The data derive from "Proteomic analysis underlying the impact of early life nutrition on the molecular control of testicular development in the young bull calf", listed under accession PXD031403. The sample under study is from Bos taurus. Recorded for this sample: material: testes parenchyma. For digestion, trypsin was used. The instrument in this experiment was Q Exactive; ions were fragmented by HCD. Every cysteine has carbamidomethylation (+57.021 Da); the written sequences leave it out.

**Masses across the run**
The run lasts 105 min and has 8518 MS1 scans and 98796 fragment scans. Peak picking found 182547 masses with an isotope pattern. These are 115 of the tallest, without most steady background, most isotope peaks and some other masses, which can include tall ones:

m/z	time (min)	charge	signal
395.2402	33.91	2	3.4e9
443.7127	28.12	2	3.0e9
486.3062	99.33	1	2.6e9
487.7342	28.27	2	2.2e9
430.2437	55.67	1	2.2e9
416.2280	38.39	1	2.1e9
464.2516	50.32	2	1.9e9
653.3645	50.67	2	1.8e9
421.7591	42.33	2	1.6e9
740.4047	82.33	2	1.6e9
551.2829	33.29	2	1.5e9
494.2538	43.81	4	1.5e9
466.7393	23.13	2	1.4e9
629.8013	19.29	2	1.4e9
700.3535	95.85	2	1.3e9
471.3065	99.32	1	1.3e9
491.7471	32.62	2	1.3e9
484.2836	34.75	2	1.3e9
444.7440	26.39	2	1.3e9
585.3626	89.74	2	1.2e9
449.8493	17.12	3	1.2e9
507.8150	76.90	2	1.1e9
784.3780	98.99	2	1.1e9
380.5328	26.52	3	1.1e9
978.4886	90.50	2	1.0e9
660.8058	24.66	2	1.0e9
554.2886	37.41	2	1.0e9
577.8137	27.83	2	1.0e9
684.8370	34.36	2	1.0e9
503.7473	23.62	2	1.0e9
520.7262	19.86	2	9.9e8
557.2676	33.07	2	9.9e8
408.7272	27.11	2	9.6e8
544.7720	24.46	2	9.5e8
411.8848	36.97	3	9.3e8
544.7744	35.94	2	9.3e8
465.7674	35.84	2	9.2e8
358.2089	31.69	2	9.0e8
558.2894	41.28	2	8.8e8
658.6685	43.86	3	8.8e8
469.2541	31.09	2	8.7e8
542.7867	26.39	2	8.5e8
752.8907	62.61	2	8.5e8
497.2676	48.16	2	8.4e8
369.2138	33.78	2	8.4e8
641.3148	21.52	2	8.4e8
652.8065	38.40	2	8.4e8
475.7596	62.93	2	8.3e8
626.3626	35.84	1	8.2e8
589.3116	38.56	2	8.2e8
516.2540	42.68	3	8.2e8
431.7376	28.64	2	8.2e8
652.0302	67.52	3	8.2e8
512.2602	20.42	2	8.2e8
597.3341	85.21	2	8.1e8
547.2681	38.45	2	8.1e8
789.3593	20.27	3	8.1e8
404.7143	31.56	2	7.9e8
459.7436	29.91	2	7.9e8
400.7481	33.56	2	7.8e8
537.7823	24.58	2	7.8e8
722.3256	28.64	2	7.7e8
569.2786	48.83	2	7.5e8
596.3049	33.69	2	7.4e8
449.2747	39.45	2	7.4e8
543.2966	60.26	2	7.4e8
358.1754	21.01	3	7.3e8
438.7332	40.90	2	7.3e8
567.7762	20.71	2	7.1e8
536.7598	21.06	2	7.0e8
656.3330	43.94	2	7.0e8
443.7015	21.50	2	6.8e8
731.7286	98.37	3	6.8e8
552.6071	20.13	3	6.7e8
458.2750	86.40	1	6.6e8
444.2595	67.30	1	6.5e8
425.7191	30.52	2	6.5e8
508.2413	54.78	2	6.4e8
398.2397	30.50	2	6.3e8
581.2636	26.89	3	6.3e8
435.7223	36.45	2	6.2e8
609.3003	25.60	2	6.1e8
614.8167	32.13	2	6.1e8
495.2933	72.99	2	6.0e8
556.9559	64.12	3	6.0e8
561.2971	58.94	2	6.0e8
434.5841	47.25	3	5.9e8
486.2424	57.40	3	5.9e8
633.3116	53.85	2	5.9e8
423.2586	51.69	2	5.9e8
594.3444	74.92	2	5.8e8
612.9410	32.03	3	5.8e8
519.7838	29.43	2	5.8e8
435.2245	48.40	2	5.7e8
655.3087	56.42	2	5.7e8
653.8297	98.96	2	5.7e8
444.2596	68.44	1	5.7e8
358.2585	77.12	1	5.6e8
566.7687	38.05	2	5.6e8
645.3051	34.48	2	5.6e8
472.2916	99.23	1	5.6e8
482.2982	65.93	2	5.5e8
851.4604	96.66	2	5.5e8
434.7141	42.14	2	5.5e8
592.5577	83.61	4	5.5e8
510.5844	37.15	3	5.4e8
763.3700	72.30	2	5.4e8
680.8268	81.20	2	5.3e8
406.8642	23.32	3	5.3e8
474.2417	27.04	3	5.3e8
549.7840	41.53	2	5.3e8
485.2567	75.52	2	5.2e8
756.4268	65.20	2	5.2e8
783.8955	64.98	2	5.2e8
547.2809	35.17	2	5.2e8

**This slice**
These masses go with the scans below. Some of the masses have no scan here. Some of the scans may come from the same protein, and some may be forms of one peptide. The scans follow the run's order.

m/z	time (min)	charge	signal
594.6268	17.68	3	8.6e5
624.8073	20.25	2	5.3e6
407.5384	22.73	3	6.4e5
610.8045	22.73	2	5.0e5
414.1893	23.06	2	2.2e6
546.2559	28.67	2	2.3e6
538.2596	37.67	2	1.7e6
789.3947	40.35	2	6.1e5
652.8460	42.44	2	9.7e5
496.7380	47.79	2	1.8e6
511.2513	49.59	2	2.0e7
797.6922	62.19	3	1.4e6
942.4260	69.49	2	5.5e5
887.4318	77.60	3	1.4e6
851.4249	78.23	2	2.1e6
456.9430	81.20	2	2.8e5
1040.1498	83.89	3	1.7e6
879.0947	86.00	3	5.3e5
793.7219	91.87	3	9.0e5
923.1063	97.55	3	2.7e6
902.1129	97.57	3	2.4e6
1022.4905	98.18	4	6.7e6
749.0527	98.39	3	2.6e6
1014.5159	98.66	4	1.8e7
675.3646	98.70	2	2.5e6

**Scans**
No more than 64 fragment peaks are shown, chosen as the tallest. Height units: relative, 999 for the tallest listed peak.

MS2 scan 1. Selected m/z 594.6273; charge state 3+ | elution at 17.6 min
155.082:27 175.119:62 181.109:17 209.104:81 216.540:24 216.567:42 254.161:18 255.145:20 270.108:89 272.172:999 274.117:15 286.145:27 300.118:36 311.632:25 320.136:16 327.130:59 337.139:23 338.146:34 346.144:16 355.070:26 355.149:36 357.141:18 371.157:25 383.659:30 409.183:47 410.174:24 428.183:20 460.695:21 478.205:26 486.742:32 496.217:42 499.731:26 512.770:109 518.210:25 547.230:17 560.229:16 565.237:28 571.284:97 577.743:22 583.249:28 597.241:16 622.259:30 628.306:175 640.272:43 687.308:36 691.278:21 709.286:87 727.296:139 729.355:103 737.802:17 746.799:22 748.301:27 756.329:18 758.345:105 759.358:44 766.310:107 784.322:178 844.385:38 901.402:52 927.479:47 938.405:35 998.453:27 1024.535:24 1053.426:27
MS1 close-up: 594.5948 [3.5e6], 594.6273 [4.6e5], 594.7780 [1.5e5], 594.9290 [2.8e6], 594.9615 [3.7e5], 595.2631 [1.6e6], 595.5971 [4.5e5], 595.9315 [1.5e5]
Potential peptides: no confident match

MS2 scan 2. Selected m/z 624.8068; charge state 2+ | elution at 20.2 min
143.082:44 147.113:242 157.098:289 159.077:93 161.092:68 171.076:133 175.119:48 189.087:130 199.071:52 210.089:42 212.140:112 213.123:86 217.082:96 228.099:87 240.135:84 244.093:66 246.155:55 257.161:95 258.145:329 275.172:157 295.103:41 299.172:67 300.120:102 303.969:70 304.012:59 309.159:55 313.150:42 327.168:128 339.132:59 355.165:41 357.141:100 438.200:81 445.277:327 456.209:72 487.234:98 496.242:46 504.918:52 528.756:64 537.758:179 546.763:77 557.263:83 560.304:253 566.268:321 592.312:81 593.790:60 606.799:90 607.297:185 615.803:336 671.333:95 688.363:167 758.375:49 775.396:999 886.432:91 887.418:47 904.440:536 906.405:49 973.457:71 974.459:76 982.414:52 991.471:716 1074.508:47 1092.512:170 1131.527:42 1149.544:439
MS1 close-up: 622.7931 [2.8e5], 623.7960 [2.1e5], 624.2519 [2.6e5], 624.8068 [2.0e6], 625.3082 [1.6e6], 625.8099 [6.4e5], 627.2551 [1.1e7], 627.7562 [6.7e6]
Potential peptides:
1. VGTSESQDGLQK | confident
Fragment ions:
m/z 147.113: y1
m/z 157.098: b2
m/z 159.077: internal GT
m/z 161.092: internal TS-28
m/z 171.076: internal TS-18
m/z 189.087: internal TS
m/z 199.071: internal SE-18
m/z 217.082: internal SE
m/z 240.135: b3-18
m/z 244.093: internal QD
m/z 257.161: y2-18
m/z 258.145: b3
m/z 275.172: y2
m/z 299.172: internal GLQ
m/z 327.168: b4-18
m/z 445.277: y4
m/z 456.209: b5-18
m/z 487.234: y9-18^2
m/z 496.242: y9^2
m/z 537.758: y10-18^2
m/z 546.763: y10^2
m/z 560.304: y5
m/z 566.268: y11-18^2
m/z 615.803: precursor-18^2
m/z 671.333: y6-17
m/z 688.363: y6
m/z 758.375: y7-17
m/z 775.396: y7
m/z 886.432: y8-18
m/z 887.418: y8-17
m/z 904.440: y8
m/z 973.457: y9-18
m/z 974.459: y9-18 isotope
m/z 991.471: y9
m/z 1074.508: y10-18
m/z 1092.512: y10
m/z 1131.527: y11-18
m/z 1149.544: y11

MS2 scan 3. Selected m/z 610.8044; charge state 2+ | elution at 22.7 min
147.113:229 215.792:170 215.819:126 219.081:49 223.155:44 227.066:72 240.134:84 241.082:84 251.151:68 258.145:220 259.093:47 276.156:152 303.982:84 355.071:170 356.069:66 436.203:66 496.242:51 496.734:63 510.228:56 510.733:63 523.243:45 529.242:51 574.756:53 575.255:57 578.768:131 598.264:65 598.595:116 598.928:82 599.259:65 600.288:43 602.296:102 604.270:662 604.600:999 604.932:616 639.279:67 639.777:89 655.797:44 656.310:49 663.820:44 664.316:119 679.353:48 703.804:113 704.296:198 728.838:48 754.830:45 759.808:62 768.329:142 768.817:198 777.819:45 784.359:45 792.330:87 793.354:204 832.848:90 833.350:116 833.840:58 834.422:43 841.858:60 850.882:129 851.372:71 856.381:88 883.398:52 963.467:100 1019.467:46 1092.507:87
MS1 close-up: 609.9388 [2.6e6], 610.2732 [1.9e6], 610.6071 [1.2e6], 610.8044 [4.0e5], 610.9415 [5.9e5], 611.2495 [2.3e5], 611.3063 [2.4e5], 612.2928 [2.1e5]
Potential peptides:
1. KEEGIIDSSDK | fairly confident
Fragment ions:
m/z 147.113: y1
m/z 240.134: b2-18
m/z 258.145: b2
m/z 436.203: y4
m/z 529.242: b10-17^2
m/z 602.296: precursor-17^2
m/z 664.316: y6
m/z 834.422: y8
m/z 963.467: y9
m/z 1092.507: y10

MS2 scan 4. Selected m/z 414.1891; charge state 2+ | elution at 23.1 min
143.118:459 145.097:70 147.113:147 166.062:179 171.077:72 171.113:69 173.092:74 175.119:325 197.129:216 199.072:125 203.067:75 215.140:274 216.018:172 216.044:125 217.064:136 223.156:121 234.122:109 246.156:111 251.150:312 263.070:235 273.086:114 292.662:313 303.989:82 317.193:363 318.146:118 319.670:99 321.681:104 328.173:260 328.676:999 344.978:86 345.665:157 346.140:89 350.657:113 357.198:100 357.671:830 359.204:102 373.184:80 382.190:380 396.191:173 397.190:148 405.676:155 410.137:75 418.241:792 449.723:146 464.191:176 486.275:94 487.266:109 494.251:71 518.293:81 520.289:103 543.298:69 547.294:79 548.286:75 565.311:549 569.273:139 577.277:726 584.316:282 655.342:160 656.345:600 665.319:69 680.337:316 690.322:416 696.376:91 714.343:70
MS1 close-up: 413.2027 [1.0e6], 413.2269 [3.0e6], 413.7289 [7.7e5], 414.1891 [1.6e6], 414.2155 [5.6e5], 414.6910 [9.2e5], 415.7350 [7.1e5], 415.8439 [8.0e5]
Potential peptides:
1. M[Oxidation]DFTAAR | confident
Fragment ions:
m/z 175.119: y1
m/z 199.072: b2-64
m/z 246.156: y2
m/z 263.070: b2
m/z 317.193: y3
m/z 346.140: b3-64
m/z 382.190: precursor-64^2
m/z 405.676: precursor-17^2
m/z 410.137: b3
m/z 418.241: y4
m/z 547.294: y5-18
m/z 548.286: y5-17
m/z 565.311: y5
m/z 680.337: y6

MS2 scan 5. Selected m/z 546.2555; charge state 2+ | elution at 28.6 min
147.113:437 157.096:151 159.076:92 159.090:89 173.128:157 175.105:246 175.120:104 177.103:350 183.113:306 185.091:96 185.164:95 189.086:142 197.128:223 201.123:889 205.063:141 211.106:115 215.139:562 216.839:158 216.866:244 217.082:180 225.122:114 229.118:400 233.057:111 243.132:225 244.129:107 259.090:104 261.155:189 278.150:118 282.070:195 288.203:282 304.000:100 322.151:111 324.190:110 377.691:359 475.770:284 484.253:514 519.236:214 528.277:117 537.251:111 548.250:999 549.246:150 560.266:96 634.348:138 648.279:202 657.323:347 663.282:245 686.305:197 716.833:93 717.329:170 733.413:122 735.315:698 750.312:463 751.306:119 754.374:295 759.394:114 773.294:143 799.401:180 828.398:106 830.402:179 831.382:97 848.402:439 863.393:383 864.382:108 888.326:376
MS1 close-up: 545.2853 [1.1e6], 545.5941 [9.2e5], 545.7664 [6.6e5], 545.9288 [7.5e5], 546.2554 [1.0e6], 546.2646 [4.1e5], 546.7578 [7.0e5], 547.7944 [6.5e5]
Potential peptides:
1. EVLSDPEM[Oxidation]R | confident
Fragment ions:
m/z 175.120: y1
m/z 201.123: a2
m/z 211.106: b2-18
m/z 229.118: b2
m/z 322.151: y2
m/z 324.190: b3-18
m/z 484.253: y4-64
m/z 537.251: precursor-18^2
m/z 548.250: y4
m/z 663.282: y5
m/z 750.312: y6
m/z 863.393: y7

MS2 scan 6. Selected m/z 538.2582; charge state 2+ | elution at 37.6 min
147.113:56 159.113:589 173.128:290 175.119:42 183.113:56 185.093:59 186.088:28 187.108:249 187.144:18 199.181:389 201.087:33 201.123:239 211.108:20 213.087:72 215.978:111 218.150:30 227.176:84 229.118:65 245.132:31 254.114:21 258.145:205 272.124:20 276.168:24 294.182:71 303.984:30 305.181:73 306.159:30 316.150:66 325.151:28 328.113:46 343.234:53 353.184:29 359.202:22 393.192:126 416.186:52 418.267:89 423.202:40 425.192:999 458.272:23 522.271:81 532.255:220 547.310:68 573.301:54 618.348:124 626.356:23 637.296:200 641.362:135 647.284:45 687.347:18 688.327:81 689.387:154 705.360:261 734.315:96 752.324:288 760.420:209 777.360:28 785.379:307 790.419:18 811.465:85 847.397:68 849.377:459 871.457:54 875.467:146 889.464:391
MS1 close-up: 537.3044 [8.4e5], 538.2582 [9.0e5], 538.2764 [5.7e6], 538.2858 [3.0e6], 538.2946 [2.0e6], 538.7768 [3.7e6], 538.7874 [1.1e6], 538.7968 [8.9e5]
Compared with scan 5, the neutral mass is about 15.99 Da lighter. Shared peaks include that scan's b2 and y1. Moved by the same mass: scan 5's y2 to 306.159, y4 to 532.255, y5 to 647.284, y6 to 734.315, y7 to 847.397.
Potential peptides:
1. EVLSDPEMR | fairly confident
Fragment ions:
m/z 175.119: y1
m/z 201.123: a2
m/z 211.108: b2-18
m/z 229.118: b2
m/z 306.159: y2
m/z 532.255: y4
m/z 647.284: y5
m/z 734.315: y6
m/z 847.397: y7
Another precursor seems to contribute: SVEAAAELSAK (2+), giving y1 147.113, b2 187.108, y2 218.150, y3 305.181, b3 316.150, y4 418.267, y5 547.310, y6 618.348, y7 689.387, y8 760.420, y9 889.464

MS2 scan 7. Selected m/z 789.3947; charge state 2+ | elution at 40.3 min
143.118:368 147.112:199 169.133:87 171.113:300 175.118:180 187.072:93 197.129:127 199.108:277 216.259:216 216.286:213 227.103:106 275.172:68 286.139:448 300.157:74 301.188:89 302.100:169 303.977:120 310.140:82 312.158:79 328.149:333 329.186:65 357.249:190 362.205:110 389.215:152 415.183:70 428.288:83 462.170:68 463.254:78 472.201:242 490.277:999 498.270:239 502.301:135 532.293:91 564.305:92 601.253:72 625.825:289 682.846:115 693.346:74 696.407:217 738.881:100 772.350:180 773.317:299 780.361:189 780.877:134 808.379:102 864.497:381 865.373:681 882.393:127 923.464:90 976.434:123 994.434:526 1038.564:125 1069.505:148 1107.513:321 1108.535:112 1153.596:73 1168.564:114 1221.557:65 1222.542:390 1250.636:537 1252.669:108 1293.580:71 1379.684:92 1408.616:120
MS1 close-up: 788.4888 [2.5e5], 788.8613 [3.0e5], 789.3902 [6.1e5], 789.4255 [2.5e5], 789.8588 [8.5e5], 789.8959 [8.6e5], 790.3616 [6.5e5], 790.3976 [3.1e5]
Potential peptides:
1. TPEPDSSPAPQNPLK | confident
Fragment ions:
m/z 147.112: y1
m/z 171.113: a2
m/z 199.108: b2
m/z 300.157: a3
m/z 310.140: b3-18
m/z 328.149: b3
m/z 357.249: y3
m/z 625.825: y12^2
m/z 696.407: y6
m/z 738.881: y14^2
m/z 780.877: precursor-17^2
m/z 864.497: y8
m/z 882.393: b9
m/z 1038.564: y10
m/z 1107.513: b11
m/z 1153.596: y11
m/z 1221.557: b12
m/z 1250.636: y12
m/z 1379.684: y13
Another precursor seems to contribute: GIDADLEGDETTSQK (2+), giving y2 275.172, b3 286.139, y3 362.205, y4 463.254, y5 564.305, y6 693.346, y9 994.434, y11 1222.542, y12 1293.580, y13 1408.616

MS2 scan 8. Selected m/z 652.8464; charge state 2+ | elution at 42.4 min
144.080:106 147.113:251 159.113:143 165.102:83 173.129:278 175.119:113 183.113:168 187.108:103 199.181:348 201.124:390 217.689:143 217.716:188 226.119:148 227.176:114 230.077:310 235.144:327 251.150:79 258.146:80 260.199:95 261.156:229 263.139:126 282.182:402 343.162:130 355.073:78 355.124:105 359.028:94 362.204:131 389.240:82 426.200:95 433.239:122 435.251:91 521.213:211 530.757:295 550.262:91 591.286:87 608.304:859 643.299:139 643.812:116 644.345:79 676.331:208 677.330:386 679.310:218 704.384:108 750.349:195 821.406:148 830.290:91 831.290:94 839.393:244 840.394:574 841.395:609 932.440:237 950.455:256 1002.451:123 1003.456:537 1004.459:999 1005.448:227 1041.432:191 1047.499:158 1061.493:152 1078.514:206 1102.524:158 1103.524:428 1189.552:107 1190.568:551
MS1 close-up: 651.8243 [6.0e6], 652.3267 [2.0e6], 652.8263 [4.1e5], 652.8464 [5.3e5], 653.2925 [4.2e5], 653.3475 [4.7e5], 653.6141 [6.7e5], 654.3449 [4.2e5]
Potential peptides:
1. LLQENVPSYNK | confident
Fragment ions:
m/z 147.113: y1
m/z 199.181: a2
m/z 227.176: b2
m/z 261.156: y2
m/z 343.162: internal ENV
m/z 530.757: y9-18^2
m/z 608.304: y5
m/z 821.406: y7
m/z 932.440: y8-18
m/z 950.455: y8
m/z 1061.493: y9-17
m/z 1078.514: y9
Another precursor seems to contribute: ISVYYNEATGGK (2+), giving b2 201.124, y4 362.204, y5 433.239, y8 839.393, y9 1002.451

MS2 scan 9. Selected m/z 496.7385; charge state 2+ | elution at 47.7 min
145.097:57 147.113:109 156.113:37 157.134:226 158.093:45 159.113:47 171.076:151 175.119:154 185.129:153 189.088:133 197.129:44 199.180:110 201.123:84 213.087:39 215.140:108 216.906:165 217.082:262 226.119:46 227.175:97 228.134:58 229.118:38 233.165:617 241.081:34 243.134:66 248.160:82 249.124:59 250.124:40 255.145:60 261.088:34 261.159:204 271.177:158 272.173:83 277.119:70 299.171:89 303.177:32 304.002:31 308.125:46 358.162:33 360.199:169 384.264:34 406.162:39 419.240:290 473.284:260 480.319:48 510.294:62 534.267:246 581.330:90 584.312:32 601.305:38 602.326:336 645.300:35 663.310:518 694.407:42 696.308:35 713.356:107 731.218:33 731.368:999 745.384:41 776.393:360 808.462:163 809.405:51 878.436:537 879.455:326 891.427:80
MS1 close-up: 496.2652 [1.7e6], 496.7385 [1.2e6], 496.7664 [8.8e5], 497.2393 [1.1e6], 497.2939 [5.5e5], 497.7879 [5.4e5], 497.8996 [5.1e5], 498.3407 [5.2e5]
Potential peptides:
1. TDIEDFPR | confident
Fragment ions:
m/z 158.093: y1-17
m/z 175.119: y1
m/z 189.088: a2
m/z 217.082: b2
m/z 255.145: y2-17
m/z 272.173: y2
m/z 358.162: internal DIE
m/z 419.240: y3
m/z 534.267: y4
m/z 645.300: y5-18
m/z 663.310: y5
m/z 776.393: y6
m/z 891.427: y7
Another precursor seems to contribute: IFEELGQR (2+), giving b2 261.159, y2 303.177, y3 360.199, y4 473.284, y5 602.326, y6 731.368, y7 878.436

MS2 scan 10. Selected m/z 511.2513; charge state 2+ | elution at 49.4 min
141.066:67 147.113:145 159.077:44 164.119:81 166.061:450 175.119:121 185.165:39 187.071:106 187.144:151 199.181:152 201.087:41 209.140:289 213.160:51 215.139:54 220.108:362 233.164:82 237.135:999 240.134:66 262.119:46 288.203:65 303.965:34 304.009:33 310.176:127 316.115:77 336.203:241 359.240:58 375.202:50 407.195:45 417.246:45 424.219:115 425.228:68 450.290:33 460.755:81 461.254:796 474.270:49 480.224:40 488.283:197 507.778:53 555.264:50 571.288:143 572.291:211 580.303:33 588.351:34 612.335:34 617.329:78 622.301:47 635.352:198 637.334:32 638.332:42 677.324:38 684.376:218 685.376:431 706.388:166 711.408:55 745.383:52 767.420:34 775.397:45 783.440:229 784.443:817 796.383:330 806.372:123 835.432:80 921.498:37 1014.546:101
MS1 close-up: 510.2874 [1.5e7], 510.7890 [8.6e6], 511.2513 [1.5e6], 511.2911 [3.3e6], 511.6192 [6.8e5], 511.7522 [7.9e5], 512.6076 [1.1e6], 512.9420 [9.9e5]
Potential peptides:
1. ADEAFEALR | fairly confident
Fragment ions:
m/z 159.077: a2
m/z 175.119: y1
m/z 187.071: b2
m/z 288.203: y2
m/z 316.115: b3
m/z 359.240: y3
m/z 488.283: y4
m/z 635.352: y5
m/z 706.388: y6
m/z 835.432: y7
Another precursor seems to contribute: VHVIFNYK (2+), giving y1 147.113, b2 237.135, y2 310.176, b3 336.203, y3 424.219, y4 571.288, y5 684.376, y6 783.440

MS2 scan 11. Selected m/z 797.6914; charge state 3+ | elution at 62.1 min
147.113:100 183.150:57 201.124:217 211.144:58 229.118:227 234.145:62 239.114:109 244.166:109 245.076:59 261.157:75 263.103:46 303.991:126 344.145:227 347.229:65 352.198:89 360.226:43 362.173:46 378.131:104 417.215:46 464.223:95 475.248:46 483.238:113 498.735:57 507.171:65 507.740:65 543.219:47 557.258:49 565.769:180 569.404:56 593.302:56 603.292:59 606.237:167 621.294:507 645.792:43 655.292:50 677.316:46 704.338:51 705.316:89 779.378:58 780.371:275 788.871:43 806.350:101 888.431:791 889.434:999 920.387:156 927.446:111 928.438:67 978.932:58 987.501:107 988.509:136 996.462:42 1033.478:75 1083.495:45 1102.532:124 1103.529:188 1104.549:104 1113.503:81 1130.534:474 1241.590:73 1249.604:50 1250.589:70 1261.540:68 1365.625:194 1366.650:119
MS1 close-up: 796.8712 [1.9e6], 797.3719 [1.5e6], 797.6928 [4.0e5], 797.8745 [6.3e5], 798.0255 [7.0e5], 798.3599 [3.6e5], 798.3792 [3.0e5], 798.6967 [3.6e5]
Potential peptides:
1. THIMPAEFSSCPLNSDEDVNK | confident
Fragment ions:
m/z 147.113: y1
m/z 239.114: b2
m/z 261.157: y2
m/z 352.198: b3
m/z 360.226: y3
m/z 464.223: b8^2
m/z 475.248: y4
m/z 483.238: b4
m/z 498.735: b9-18^2
m/z 507.740: b9^2
m/z 557.258: y10-17^2
m/z 565.769: y10^2
m/z 645.792: y11^2
m/z 780.371: b7
m/z 806.350: y7
m/z 920.387: y8
m/z 927.446: b8
m/z 996.462: b9-18
m/z 1033.478: y9
m/z 1083.495: b10-18
m/z 1113.503: y10-17
m/z 1130.534: y10
m/z 1261.540: b11
Another precursor seems to contribute: VEDFDVPEDAELSK (2+), giving b2 229.118, y2 234.145, b3 344.145, y3 347.229, b5 606.237, y8 888.431, y9 987.501, y10 1102.532, y11 1249.604

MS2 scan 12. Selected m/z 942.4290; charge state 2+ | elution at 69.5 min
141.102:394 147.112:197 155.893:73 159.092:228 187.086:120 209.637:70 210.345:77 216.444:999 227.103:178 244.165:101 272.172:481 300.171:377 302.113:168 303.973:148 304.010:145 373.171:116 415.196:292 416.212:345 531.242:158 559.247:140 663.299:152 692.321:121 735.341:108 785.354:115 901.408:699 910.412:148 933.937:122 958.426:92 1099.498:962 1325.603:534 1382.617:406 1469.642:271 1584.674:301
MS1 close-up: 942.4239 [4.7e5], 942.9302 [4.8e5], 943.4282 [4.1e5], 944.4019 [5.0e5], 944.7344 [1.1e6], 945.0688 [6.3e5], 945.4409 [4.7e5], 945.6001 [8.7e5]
Potential peptides:
1. LWDSGPEPTPSWDGPDK | confident
Fragment ions:
m/z 147.112: y1
m/z 159.092: immonium W
m/z 227.103: internal PE
m/z 272.172: a2
m/z 300.171: b2
m/z 302.113: internal WD
m/z 415.196: b3
m/z 416.212: y4
m/z 531.242: y5
m/z 559.247: b5
m/z 663.299: y12^2
m/z 735.341: y14^2
m/z 785.354: b7
m/z 901.408: y8
m/z 1099.498: y10
m/z 1325.603: y12
m/z 1382.617: y13
m/z 1469.642: y14
m/z 1584.674: y15

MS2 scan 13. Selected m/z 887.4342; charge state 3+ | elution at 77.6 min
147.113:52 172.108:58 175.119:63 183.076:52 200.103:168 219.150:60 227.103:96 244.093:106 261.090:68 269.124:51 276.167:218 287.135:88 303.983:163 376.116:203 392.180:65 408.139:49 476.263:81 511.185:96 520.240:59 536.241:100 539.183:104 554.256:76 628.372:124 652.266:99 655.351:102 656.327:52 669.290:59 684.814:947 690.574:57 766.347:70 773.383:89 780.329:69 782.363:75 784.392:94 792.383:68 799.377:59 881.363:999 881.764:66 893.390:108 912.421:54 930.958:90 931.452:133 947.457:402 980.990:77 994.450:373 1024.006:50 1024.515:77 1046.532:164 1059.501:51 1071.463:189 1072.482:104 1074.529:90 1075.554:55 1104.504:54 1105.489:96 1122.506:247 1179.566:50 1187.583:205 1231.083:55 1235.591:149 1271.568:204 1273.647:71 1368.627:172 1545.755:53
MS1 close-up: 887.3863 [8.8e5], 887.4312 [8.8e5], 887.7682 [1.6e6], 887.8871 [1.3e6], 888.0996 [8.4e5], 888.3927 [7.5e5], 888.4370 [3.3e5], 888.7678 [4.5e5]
Potential peptides: unknown

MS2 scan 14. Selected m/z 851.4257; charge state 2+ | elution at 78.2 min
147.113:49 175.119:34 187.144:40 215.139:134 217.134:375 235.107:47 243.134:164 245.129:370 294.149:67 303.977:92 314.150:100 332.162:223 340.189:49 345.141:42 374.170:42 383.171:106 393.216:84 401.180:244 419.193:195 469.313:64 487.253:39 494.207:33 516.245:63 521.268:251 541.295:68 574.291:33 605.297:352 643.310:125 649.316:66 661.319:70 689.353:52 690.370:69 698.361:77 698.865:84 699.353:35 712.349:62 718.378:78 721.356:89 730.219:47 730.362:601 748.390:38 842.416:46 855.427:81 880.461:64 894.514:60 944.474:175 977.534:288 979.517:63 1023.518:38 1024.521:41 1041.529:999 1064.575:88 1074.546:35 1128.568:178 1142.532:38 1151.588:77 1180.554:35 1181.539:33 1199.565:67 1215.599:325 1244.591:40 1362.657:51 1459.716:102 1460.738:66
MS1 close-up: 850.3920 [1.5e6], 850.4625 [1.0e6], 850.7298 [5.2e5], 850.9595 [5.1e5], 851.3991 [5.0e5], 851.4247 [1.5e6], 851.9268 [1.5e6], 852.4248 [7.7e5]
Potential peptides:
1. IEPFSSPPELPDVM[Oxidation]K | confident
Fragment ions:
m/z 147.113: y1
m/z 215.139: a2
m/z 217.134: internal PF-28
m/z 235.107: internal FS
m/z 243.134: b2
m/z 245.129: internal PF
m/z 294.149: y2
m/z 314.150: internal PFS-18
m/z 332.162: internal PFS
m/z 340.189: b3
m/z 374.170: internal EPF
m/z 393.216: y3
m/z 419.193: internal PFSS
m/z 487.253: b4
m/z 516.245: internal PFSSP
m/z 521.268: y9^2
m/z 541.295: y5-64
m/z 574.291: b5
m/z 605.297: y5
m/z 643.310: b6-18
m/z 649.316: internal PPELPD
m/z 661.319: b6
m/z 698.361: y13-64^2
m/z 698.865: y13-64^2 isotope
m/z 718.378: y6
m/z 721.356: y13-18^2
m/z 730.362: y13^2
m/z 842.416: precursor-18^2
m/z 855.427: b8
m/z 944.474: y8
m/z 977.534: y9-64
m/z 1023.518: y9-18
m/z 1024.521: y9-18 isotope
m/z 1041.529: y9
m/z 1128.568: y10
m/z 1215.599: y11
m/z 1362.657: y12
m/z 1459.716: y13

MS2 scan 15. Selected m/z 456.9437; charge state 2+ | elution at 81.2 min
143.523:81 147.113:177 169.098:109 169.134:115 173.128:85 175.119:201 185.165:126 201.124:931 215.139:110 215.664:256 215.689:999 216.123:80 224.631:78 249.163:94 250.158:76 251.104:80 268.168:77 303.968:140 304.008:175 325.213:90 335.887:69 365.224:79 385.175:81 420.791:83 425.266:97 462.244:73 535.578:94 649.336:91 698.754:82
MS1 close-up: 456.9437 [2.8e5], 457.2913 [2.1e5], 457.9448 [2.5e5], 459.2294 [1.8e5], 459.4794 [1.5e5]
Potential peptides: unassigned

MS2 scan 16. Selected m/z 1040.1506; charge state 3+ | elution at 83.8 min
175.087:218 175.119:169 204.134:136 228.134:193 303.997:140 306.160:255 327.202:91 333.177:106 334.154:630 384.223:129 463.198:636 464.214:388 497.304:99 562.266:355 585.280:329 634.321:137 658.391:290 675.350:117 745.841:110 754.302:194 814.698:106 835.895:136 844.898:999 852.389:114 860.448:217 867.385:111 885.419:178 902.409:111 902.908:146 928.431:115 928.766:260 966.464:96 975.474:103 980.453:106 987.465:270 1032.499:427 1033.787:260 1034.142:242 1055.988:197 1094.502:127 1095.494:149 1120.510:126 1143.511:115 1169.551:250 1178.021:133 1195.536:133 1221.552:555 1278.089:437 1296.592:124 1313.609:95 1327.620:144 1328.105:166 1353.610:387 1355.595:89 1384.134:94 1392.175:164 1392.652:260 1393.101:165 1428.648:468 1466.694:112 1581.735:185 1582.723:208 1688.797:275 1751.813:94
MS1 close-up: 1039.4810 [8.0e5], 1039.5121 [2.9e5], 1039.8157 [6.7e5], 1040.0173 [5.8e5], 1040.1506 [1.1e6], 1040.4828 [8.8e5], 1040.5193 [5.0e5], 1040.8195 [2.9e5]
Potential peptides: unassigned
Seems to contain ions of: GAVVGIDLGTTNSCVAVMEGK (2+), giving y2 204.134, b3 228.134, b4 327.202, y3 333.177, b5 384.223, y4 464.214, y6 634.321, y9 980.453, y10 1094.502, y12 1296.592, y13 1353.610, y14 1466.694, y15 1581.735

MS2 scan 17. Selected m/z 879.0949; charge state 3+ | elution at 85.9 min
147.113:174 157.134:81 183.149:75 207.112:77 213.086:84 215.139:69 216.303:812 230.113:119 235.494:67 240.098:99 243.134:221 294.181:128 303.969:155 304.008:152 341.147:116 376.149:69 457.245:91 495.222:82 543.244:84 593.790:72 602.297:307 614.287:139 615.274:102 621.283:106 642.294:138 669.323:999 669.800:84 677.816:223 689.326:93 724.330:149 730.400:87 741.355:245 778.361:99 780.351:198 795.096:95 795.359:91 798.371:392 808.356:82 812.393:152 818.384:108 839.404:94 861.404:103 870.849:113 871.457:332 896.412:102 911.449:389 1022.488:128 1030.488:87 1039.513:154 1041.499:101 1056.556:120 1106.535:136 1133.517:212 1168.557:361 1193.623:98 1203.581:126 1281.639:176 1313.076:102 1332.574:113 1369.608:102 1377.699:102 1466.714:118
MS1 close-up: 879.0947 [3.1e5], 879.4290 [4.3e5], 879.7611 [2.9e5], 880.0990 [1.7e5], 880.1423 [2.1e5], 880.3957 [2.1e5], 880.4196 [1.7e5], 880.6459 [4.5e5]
Potential peptides:
1. IEGGNGNVATQQNALEQLEPDYFK | confident
Fragment ions:
m/z 147.113: y1
m/z 213.086: internal PD
m/z 215.139: a2
m/z 230.113: internal TQ
m/z 243.134: b2
m/z 294.181: y2
m/z 376.149: internal PDY
m/z 457.245: y3
m/z 614.287: a7
m/z 642.294: b7
m/z 669.323: y5
m/z 724.330: b8-17
m/z 741.355: b8
m/z 780.351: y6-18
m/z 795.359: b9-17
m/z 798.371: y6
m/z 812.393: b9
m/z 896.412: b10-17
m/z 911.449: y7
m/z 1022.488: y8-17
m/z 1039.513: y8
m/z 1041.499: b11
m/z 1168.557: y9
m/z 1281.639: y10
m/z 1466.714: y12

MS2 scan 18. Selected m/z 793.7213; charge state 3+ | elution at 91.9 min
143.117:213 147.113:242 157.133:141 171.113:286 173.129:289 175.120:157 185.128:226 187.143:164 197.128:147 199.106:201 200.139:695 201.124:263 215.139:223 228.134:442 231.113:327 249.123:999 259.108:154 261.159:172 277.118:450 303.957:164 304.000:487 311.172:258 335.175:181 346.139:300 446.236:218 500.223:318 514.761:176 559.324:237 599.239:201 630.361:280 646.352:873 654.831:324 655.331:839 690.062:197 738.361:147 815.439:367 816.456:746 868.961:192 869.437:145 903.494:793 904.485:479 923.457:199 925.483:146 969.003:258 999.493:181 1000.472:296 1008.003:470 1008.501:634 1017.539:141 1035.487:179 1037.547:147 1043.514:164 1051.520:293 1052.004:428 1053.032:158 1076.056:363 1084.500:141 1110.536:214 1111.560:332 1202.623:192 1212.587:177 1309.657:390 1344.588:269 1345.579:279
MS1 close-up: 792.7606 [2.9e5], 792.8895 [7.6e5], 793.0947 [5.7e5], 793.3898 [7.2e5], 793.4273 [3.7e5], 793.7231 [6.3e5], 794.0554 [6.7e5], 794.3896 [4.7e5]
Potential peptides:
1. EFSPGCFHTLGELSGLSLNNAK via the M+1 peak | fairly confident
Fragment ions:
m/z 147.113: y1
m/z 200.139: y2-18
m/z 201.124: y2-17
m/z 249.123: a2
m/z 259.108: b2-18
m/z 277.118: b2
m/z 346.139: b3-18
m/z 446.236: y4
m/z 559.324: y5
m/z 599.239: internal PGCFH
m/z 646.352: y6
m/z 816.456: y8
m/z 903.494: y9
m/z 999.493: y19-17^2
m/z 1008.003: y19^2
m/z 1008.501: y19^2 isotope
m/z 1051.520: y20^2

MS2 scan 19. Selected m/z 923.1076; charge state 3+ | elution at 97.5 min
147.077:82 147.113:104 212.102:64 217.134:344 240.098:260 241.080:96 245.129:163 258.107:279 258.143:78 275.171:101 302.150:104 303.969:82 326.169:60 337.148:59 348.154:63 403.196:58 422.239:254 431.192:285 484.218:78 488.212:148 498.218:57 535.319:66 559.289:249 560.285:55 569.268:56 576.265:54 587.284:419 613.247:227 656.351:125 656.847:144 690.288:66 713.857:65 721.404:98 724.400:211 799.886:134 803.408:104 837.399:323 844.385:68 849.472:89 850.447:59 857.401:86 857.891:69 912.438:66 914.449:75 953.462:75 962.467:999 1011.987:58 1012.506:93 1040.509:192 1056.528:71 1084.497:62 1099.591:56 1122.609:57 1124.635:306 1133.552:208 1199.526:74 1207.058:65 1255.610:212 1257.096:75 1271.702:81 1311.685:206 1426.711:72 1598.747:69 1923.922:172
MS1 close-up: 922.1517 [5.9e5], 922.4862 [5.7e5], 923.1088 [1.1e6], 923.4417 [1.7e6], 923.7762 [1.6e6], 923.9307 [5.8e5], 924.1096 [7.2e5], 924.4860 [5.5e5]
Potential peptides:
1. EQPFGEGVPLDGDDPDHIQWIFQK | confident
Fragment ions:
m/z 147.113: y1
m/z 217.134: internal PF-28
m/z 240.098: b2-18
m/z 241.080: b2-17
m/z 245.129: internal PF
m/z 258.107: b2
m/z 258.143: y2-17
m/z 275.171: y2
m/z 302.150: internal PFG
m/z 326.169: internal PLD
m/z 337.148: b3-18
m/z 422.239: y3
m/z 431.192: internal PFGE
m/z 484.218: b4-18
m/z 488.212: internal PFGEG
m/z 498.218: internal PLDGD
m/z 535.319: y4
m/z 587.284: internal PFGEGV
m/z 613.247: internal PLDGDD
m/z 656.351: y10^2
m/z 656.847: y10^2 isotope
m/z 713.857: y11^2
m/z 721.404: y5
m/z 799.886: y13^2
m/z 837.399: y22^3
m/z 844.385: b8
m/z 849.472: y6
m/z 857.401: y14^2
m/z 953.462: y16-18^2
m/z 962.467: y16^2
m/z 1011.987: y17^2
m/z 1040.509: y18^2
m/z 1099.591: y8
m/z 1133.552: y20^2
m/z 1207.058: y21^2
m/z 1255.610: y22^2
m/z 1311.685: y10
m/z 1426.711: y11
m/z 1598.747: y13
m/z 1923.922: y16

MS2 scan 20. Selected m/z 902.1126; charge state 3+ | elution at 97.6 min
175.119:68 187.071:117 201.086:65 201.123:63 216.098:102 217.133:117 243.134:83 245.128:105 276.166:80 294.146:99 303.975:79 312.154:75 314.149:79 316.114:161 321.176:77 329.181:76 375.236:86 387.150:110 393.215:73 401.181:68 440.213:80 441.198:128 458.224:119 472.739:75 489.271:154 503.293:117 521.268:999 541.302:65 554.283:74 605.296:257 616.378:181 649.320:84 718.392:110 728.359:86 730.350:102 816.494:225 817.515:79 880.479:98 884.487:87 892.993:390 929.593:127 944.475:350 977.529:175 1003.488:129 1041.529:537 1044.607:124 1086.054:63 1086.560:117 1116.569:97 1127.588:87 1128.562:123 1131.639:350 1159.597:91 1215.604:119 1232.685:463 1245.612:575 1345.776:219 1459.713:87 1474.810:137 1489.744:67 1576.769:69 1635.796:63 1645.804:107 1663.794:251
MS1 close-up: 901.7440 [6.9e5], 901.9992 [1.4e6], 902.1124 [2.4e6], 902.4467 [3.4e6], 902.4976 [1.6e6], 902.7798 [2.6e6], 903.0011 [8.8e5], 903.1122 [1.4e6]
Against scan 14, this peptide measures about 1002.48 Da heavier. The peaks in common include scan 14's y5, y8, y9, y9^2, y10, y11, y13 and y13^2. Moved by the same mass: that scan's b2 to 1245.612 (b11 here), b4 to 1489.744 (b13 here), b5 to 1576.769 (b14 here), b6 to 1663.794 (b15 here).
Potential peptides:
1. ADEAFEALRIEPFSSPPELPDVM[Oxidation]K | confident
Fragment ions:
m/z 187.071: b2
m/z 201.086: internal EA
m/z 217.133: internal PF-28
m/z 243.134: internal IE
m/z 245.128: internal PF
m/z 294.146: y2
m/z 312.154: internal PDV
m/z 316.114: b3
m/z 387.150: b4
m/z 393.215: y3
m/z 472.739: y8^2
m/z 489.271: y9-64^2
m/z 521.268: y9^2
m/z 541.302: y5-64
m/z 605.296: y5
m/z 649.320: internal PPELPD
m/z 730.350: y13^2
m/z 880.479: y8-64
m/z 944.475: y8
m/z 977.529: y9-64
m/z 1003.488: b9
m/z 1041.529: y9
m/z 1086.054: y19^2
m/z 1086.560: y19^2 isotope
m/z 1116.569: b10
m/z 1127.588: y20-64^2
m/z 1128.562: y10
m/z 1159.597: y20^2
m/z 1215.604: y11
m/z 1245.612: b11
m/z 1459.713: y13
m/z 1489.744: b13
m/z 1576.769: b14
m/z 1635.796: a15
m/z 1645.804: b15-18
m/z 1663.794: b15

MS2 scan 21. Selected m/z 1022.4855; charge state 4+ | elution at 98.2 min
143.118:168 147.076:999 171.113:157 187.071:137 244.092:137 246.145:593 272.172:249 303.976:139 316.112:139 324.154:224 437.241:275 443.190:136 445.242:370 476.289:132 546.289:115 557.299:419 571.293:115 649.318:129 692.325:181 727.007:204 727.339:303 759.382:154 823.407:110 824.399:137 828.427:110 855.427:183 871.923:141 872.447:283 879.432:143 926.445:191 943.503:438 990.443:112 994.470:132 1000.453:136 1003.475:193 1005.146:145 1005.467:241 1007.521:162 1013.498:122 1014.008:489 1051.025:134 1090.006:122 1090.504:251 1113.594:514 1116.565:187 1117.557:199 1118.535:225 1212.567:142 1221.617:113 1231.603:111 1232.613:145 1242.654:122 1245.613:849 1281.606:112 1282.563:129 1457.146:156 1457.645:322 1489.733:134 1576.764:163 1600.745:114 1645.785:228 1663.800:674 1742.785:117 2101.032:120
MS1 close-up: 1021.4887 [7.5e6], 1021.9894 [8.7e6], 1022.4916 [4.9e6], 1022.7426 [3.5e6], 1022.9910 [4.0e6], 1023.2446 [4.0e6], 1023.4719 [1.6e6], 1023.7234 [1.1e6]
Compared with scan 20, this peptide measures about 1382.60 Da heavier. Shared peaks include that scan's b2, b3, b9, b10, b11, b13, b14 and b15. Moved by the same mass, divided by the ion's charge: that scan's y9^2 to 1212.567 (y23^2 here).
Potential peptides:
1. ADEAFEALRIEPFSSPPELPDVMKPQDSGSSANEQAVQ | fairly confident
Fragment ions:
m/z 147.076: y1
m/z 187.071: b2
m/z 246.145: y2
m/z 316.112: b3
m/z 324.154: internal PPE
m/z 437.241: internal PPEL
m/z 443.190: internal ANEQ
m/z 445.242: y4
m/z 571.293: internal PDVMK
m/z 649.318: internal PPELPD
m/z 823.407: b15-18^2
m/z 871.923: b16-18^2
m/z 990.443: y10
m/z 994.470: y19^2
m/z 1003.475: b9
m/z 1116.565: b10
m/z 1118.535: y31^3
m/z 1212.567: y23^2
m/z 1245.613: b11
m/z 1489.733: b13
m/z 1576.764: b14
m/z 1645.785: b15-18
m/z 1663.800: b15

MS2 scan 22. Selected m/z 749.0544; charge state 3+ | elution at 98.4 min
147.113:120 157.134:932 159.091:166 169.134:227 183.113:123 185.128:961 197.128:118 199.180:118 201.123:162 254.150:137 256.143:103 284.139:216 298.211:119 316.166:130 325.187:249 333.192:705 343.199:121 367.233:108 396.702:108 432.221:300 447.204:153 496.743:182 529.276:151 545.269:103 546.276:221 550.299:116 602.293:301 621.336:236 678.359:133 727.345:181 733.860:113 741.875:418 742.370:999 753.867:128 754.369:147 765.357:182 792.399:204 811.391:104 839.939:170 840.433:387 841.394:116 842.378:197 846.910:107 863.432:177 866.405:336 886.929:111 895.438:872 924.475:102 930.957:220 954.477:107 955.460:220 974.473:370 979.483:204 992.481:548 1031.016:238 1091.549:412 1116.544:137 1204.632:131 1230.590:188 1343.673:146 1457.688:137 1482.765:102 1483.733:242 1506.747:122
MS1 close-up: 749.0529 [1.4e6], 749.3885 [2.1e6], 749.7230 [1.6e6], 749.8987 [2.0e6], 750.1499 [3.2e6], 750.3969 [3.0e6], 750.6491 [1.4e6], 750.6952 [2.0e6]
Potential peptides:
1. ALLSAPWYLNHITYGPDWK | confident
Fragment ions:
m/z 147.113: y1
m/z 157.134: a2
m/z 159.091: immonium W
m/z 183.113: internal LS-18
m/z 185.128: b2
m/z 201.123: internal LS
m/z 256.143: internal PW-28
m/z 284.139: internal PW
m/z 298.211: b3
m/z 316.166: y2-17
m/z 333.192: y2
m/z 367.233: b4-18
m/z 447.204: internal PWY
m/z 545.269: y4
m/z 602.293: y5
m/z 753.867: y12^2
m/z 754.369: y12^2 isotope
m/z 765.357: y6
m/z 811.391: internal PWYLNH
m/z 846.910: y13^2
m/z 866.405: y7
m/z 886.929: y14-17^2
m/z 895.438: y14^2
m/z 930.957: y15^2
m/z 974.473: y16^2
m/z 979.483: y8
m/z 1031.016: y17^2
m/z 1116.544: y9
m/z 1230.590: y10
m/z 1343.673: y11
m/z 1506.747: y12
Another precursor seems to contribute: HIADLAGNAEVILPVPAFNVINGGSHAGNK (4+), giving b5 550.299, b6 621.336, b7 678.359, y8 727.345, b8 792.399, y9 841.394, b9 863.432, y10 954.477, b10 992.481, b11 1091.549, b12 1204.632

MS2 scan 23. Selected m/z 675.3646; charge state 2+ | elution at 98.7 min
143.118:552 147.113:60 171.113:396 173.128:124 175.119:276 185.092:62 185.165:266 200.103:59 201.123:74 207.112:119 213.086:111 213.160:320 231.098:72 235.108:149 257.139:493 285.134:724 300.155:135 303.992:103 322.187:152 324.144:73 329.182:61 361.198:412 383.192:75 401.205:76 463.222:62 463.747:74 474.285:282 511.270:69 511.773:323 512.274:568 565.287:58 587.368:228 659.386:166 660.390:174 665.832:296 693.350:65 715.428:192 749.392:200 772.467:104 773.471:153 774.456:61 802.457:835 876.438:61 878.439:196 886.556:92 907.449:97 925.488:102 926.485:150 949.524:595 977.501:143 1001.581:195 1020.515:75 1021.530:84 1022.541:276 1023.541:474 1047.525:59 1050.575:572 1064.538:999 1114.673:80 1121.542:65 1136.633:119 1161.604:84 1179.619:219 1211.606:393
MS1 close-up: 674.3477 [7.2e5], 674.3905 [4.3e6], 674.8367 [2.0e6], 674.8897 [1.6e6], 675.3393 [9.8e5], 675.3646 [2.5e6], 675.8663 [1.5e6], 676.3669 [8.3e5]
Potential peptides:
1. GLETFSQLIWR | confident
Fragment ions:
m/z 143.118: a2
m/z 171.113: b2
m/z 175.119: y1
m/z 300.155: b3
m/z 329.182: internal SQL
m/z 361.198: y2
m/z 383.192: b4-18
m/z 401.205: b4
m/z 474.285: y3
m/z 587.368: y4
m/z 715.428: y5
m/z 802.457: y6
m/z 876.438: b8
m/z 949.524: y7
m/z 1050.575: y8
m/z 1161.604: y9-18
m/z 1179.619: y9
Another precursor seems to contribute: HFSVEGQLEFR (2+), giving b2 285.134, y2 322.187, y6 749.392, y7 878.439, y8 977.501, y9 1064.538, y10 1211.606

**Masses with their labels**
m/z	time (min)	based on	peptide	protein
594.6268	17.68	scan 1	no label	-
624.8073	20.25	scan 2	VGTSESQDGLQK	VMA22
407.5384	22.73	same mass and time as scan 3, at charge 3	KEEGIIDSSDK	EIF5
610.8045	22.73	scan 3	KEEGIIDSSDK	EIF5
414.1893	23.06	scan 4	M[Oxidation]DFTAAR	DNAJC3
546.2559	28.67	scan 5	EVLSDPEM[Oxidation]R	DNAJC3
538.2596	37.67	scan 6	EVLSDPEMR	DNAJC3
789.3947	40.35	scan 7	TPEPDSSPAPQNPLK	VMA22
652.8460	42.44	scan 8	LLQENVPSYNK	PIGG
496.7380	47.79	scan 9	TDIEDFPR	HEXA
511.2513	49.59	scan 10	ADEAFEALR	TCEB2
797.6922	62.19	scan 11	THIMPAEFSSCPLNSDEDVNK	Ester hydrolase C11orf54 homolog (Q2HJH3)
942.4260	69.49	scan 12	LWDSGPEPTPSWDGPDK	RNF31
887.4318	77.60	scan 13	no label	-
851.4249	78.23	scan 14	IEPFSSPPELPDVM[Oxidation]K	TCEB2
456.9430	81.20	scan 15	no label	-
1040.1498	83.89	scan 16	no label	-
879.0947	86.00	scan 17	IEGGNGNVATQQNALEQLEPDYFK	EBAG9
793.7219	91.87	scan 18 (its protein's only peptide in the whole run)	EFSPGCFHTLGELSGLSLNNAK via the M+1 peak	tlr3 (rests on one peptide)
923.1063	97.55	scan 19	EQPFGEGVPLDGDDPDHIQWIFQK	UBA3
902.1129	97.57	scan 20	ADEAFEALRIEPFSSPPELPDVM[Oxidation]K	TCEB2
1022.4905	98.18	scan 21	ADEAFEALRIEPFSSPPELPDVMKPQDSGSSANEQAVQ	TCEB2
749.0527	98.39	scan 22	ALLSAPWYLNHITYGPDWK	HEXA
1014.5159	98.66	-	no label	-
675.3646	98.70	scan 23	GLETFSQLIWR	HEXA

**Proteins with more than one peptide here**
- Scans 2 and 7: 2 peptides of Vacuolar ATPase assembly protein VMA22 (VMA22, Q3SZB5). These scans cover residues 69-80 and 110-124 of its 180 residues.
- Scans 4, 5 and 6: 2 peptides of DnaJ homolog subfamily C member 3 (DNAJC3, Q27968). These scans cover residues 102-108 and 447-455 of its 504 residues.
- Scans 9, 22 and 23: 3 peptides of Beta-hexosaminidase subunit alpha (HEXA, Q0V8R6). These scans cover residues 138-148, 159-166 and 414-432 of its 529 residues.
- Scans 10, 14, 20 and 21: 4 peptides of Elongin-B (TCEB2, Q3SZ32). These scans cover residues 81-118 of its 118 residues.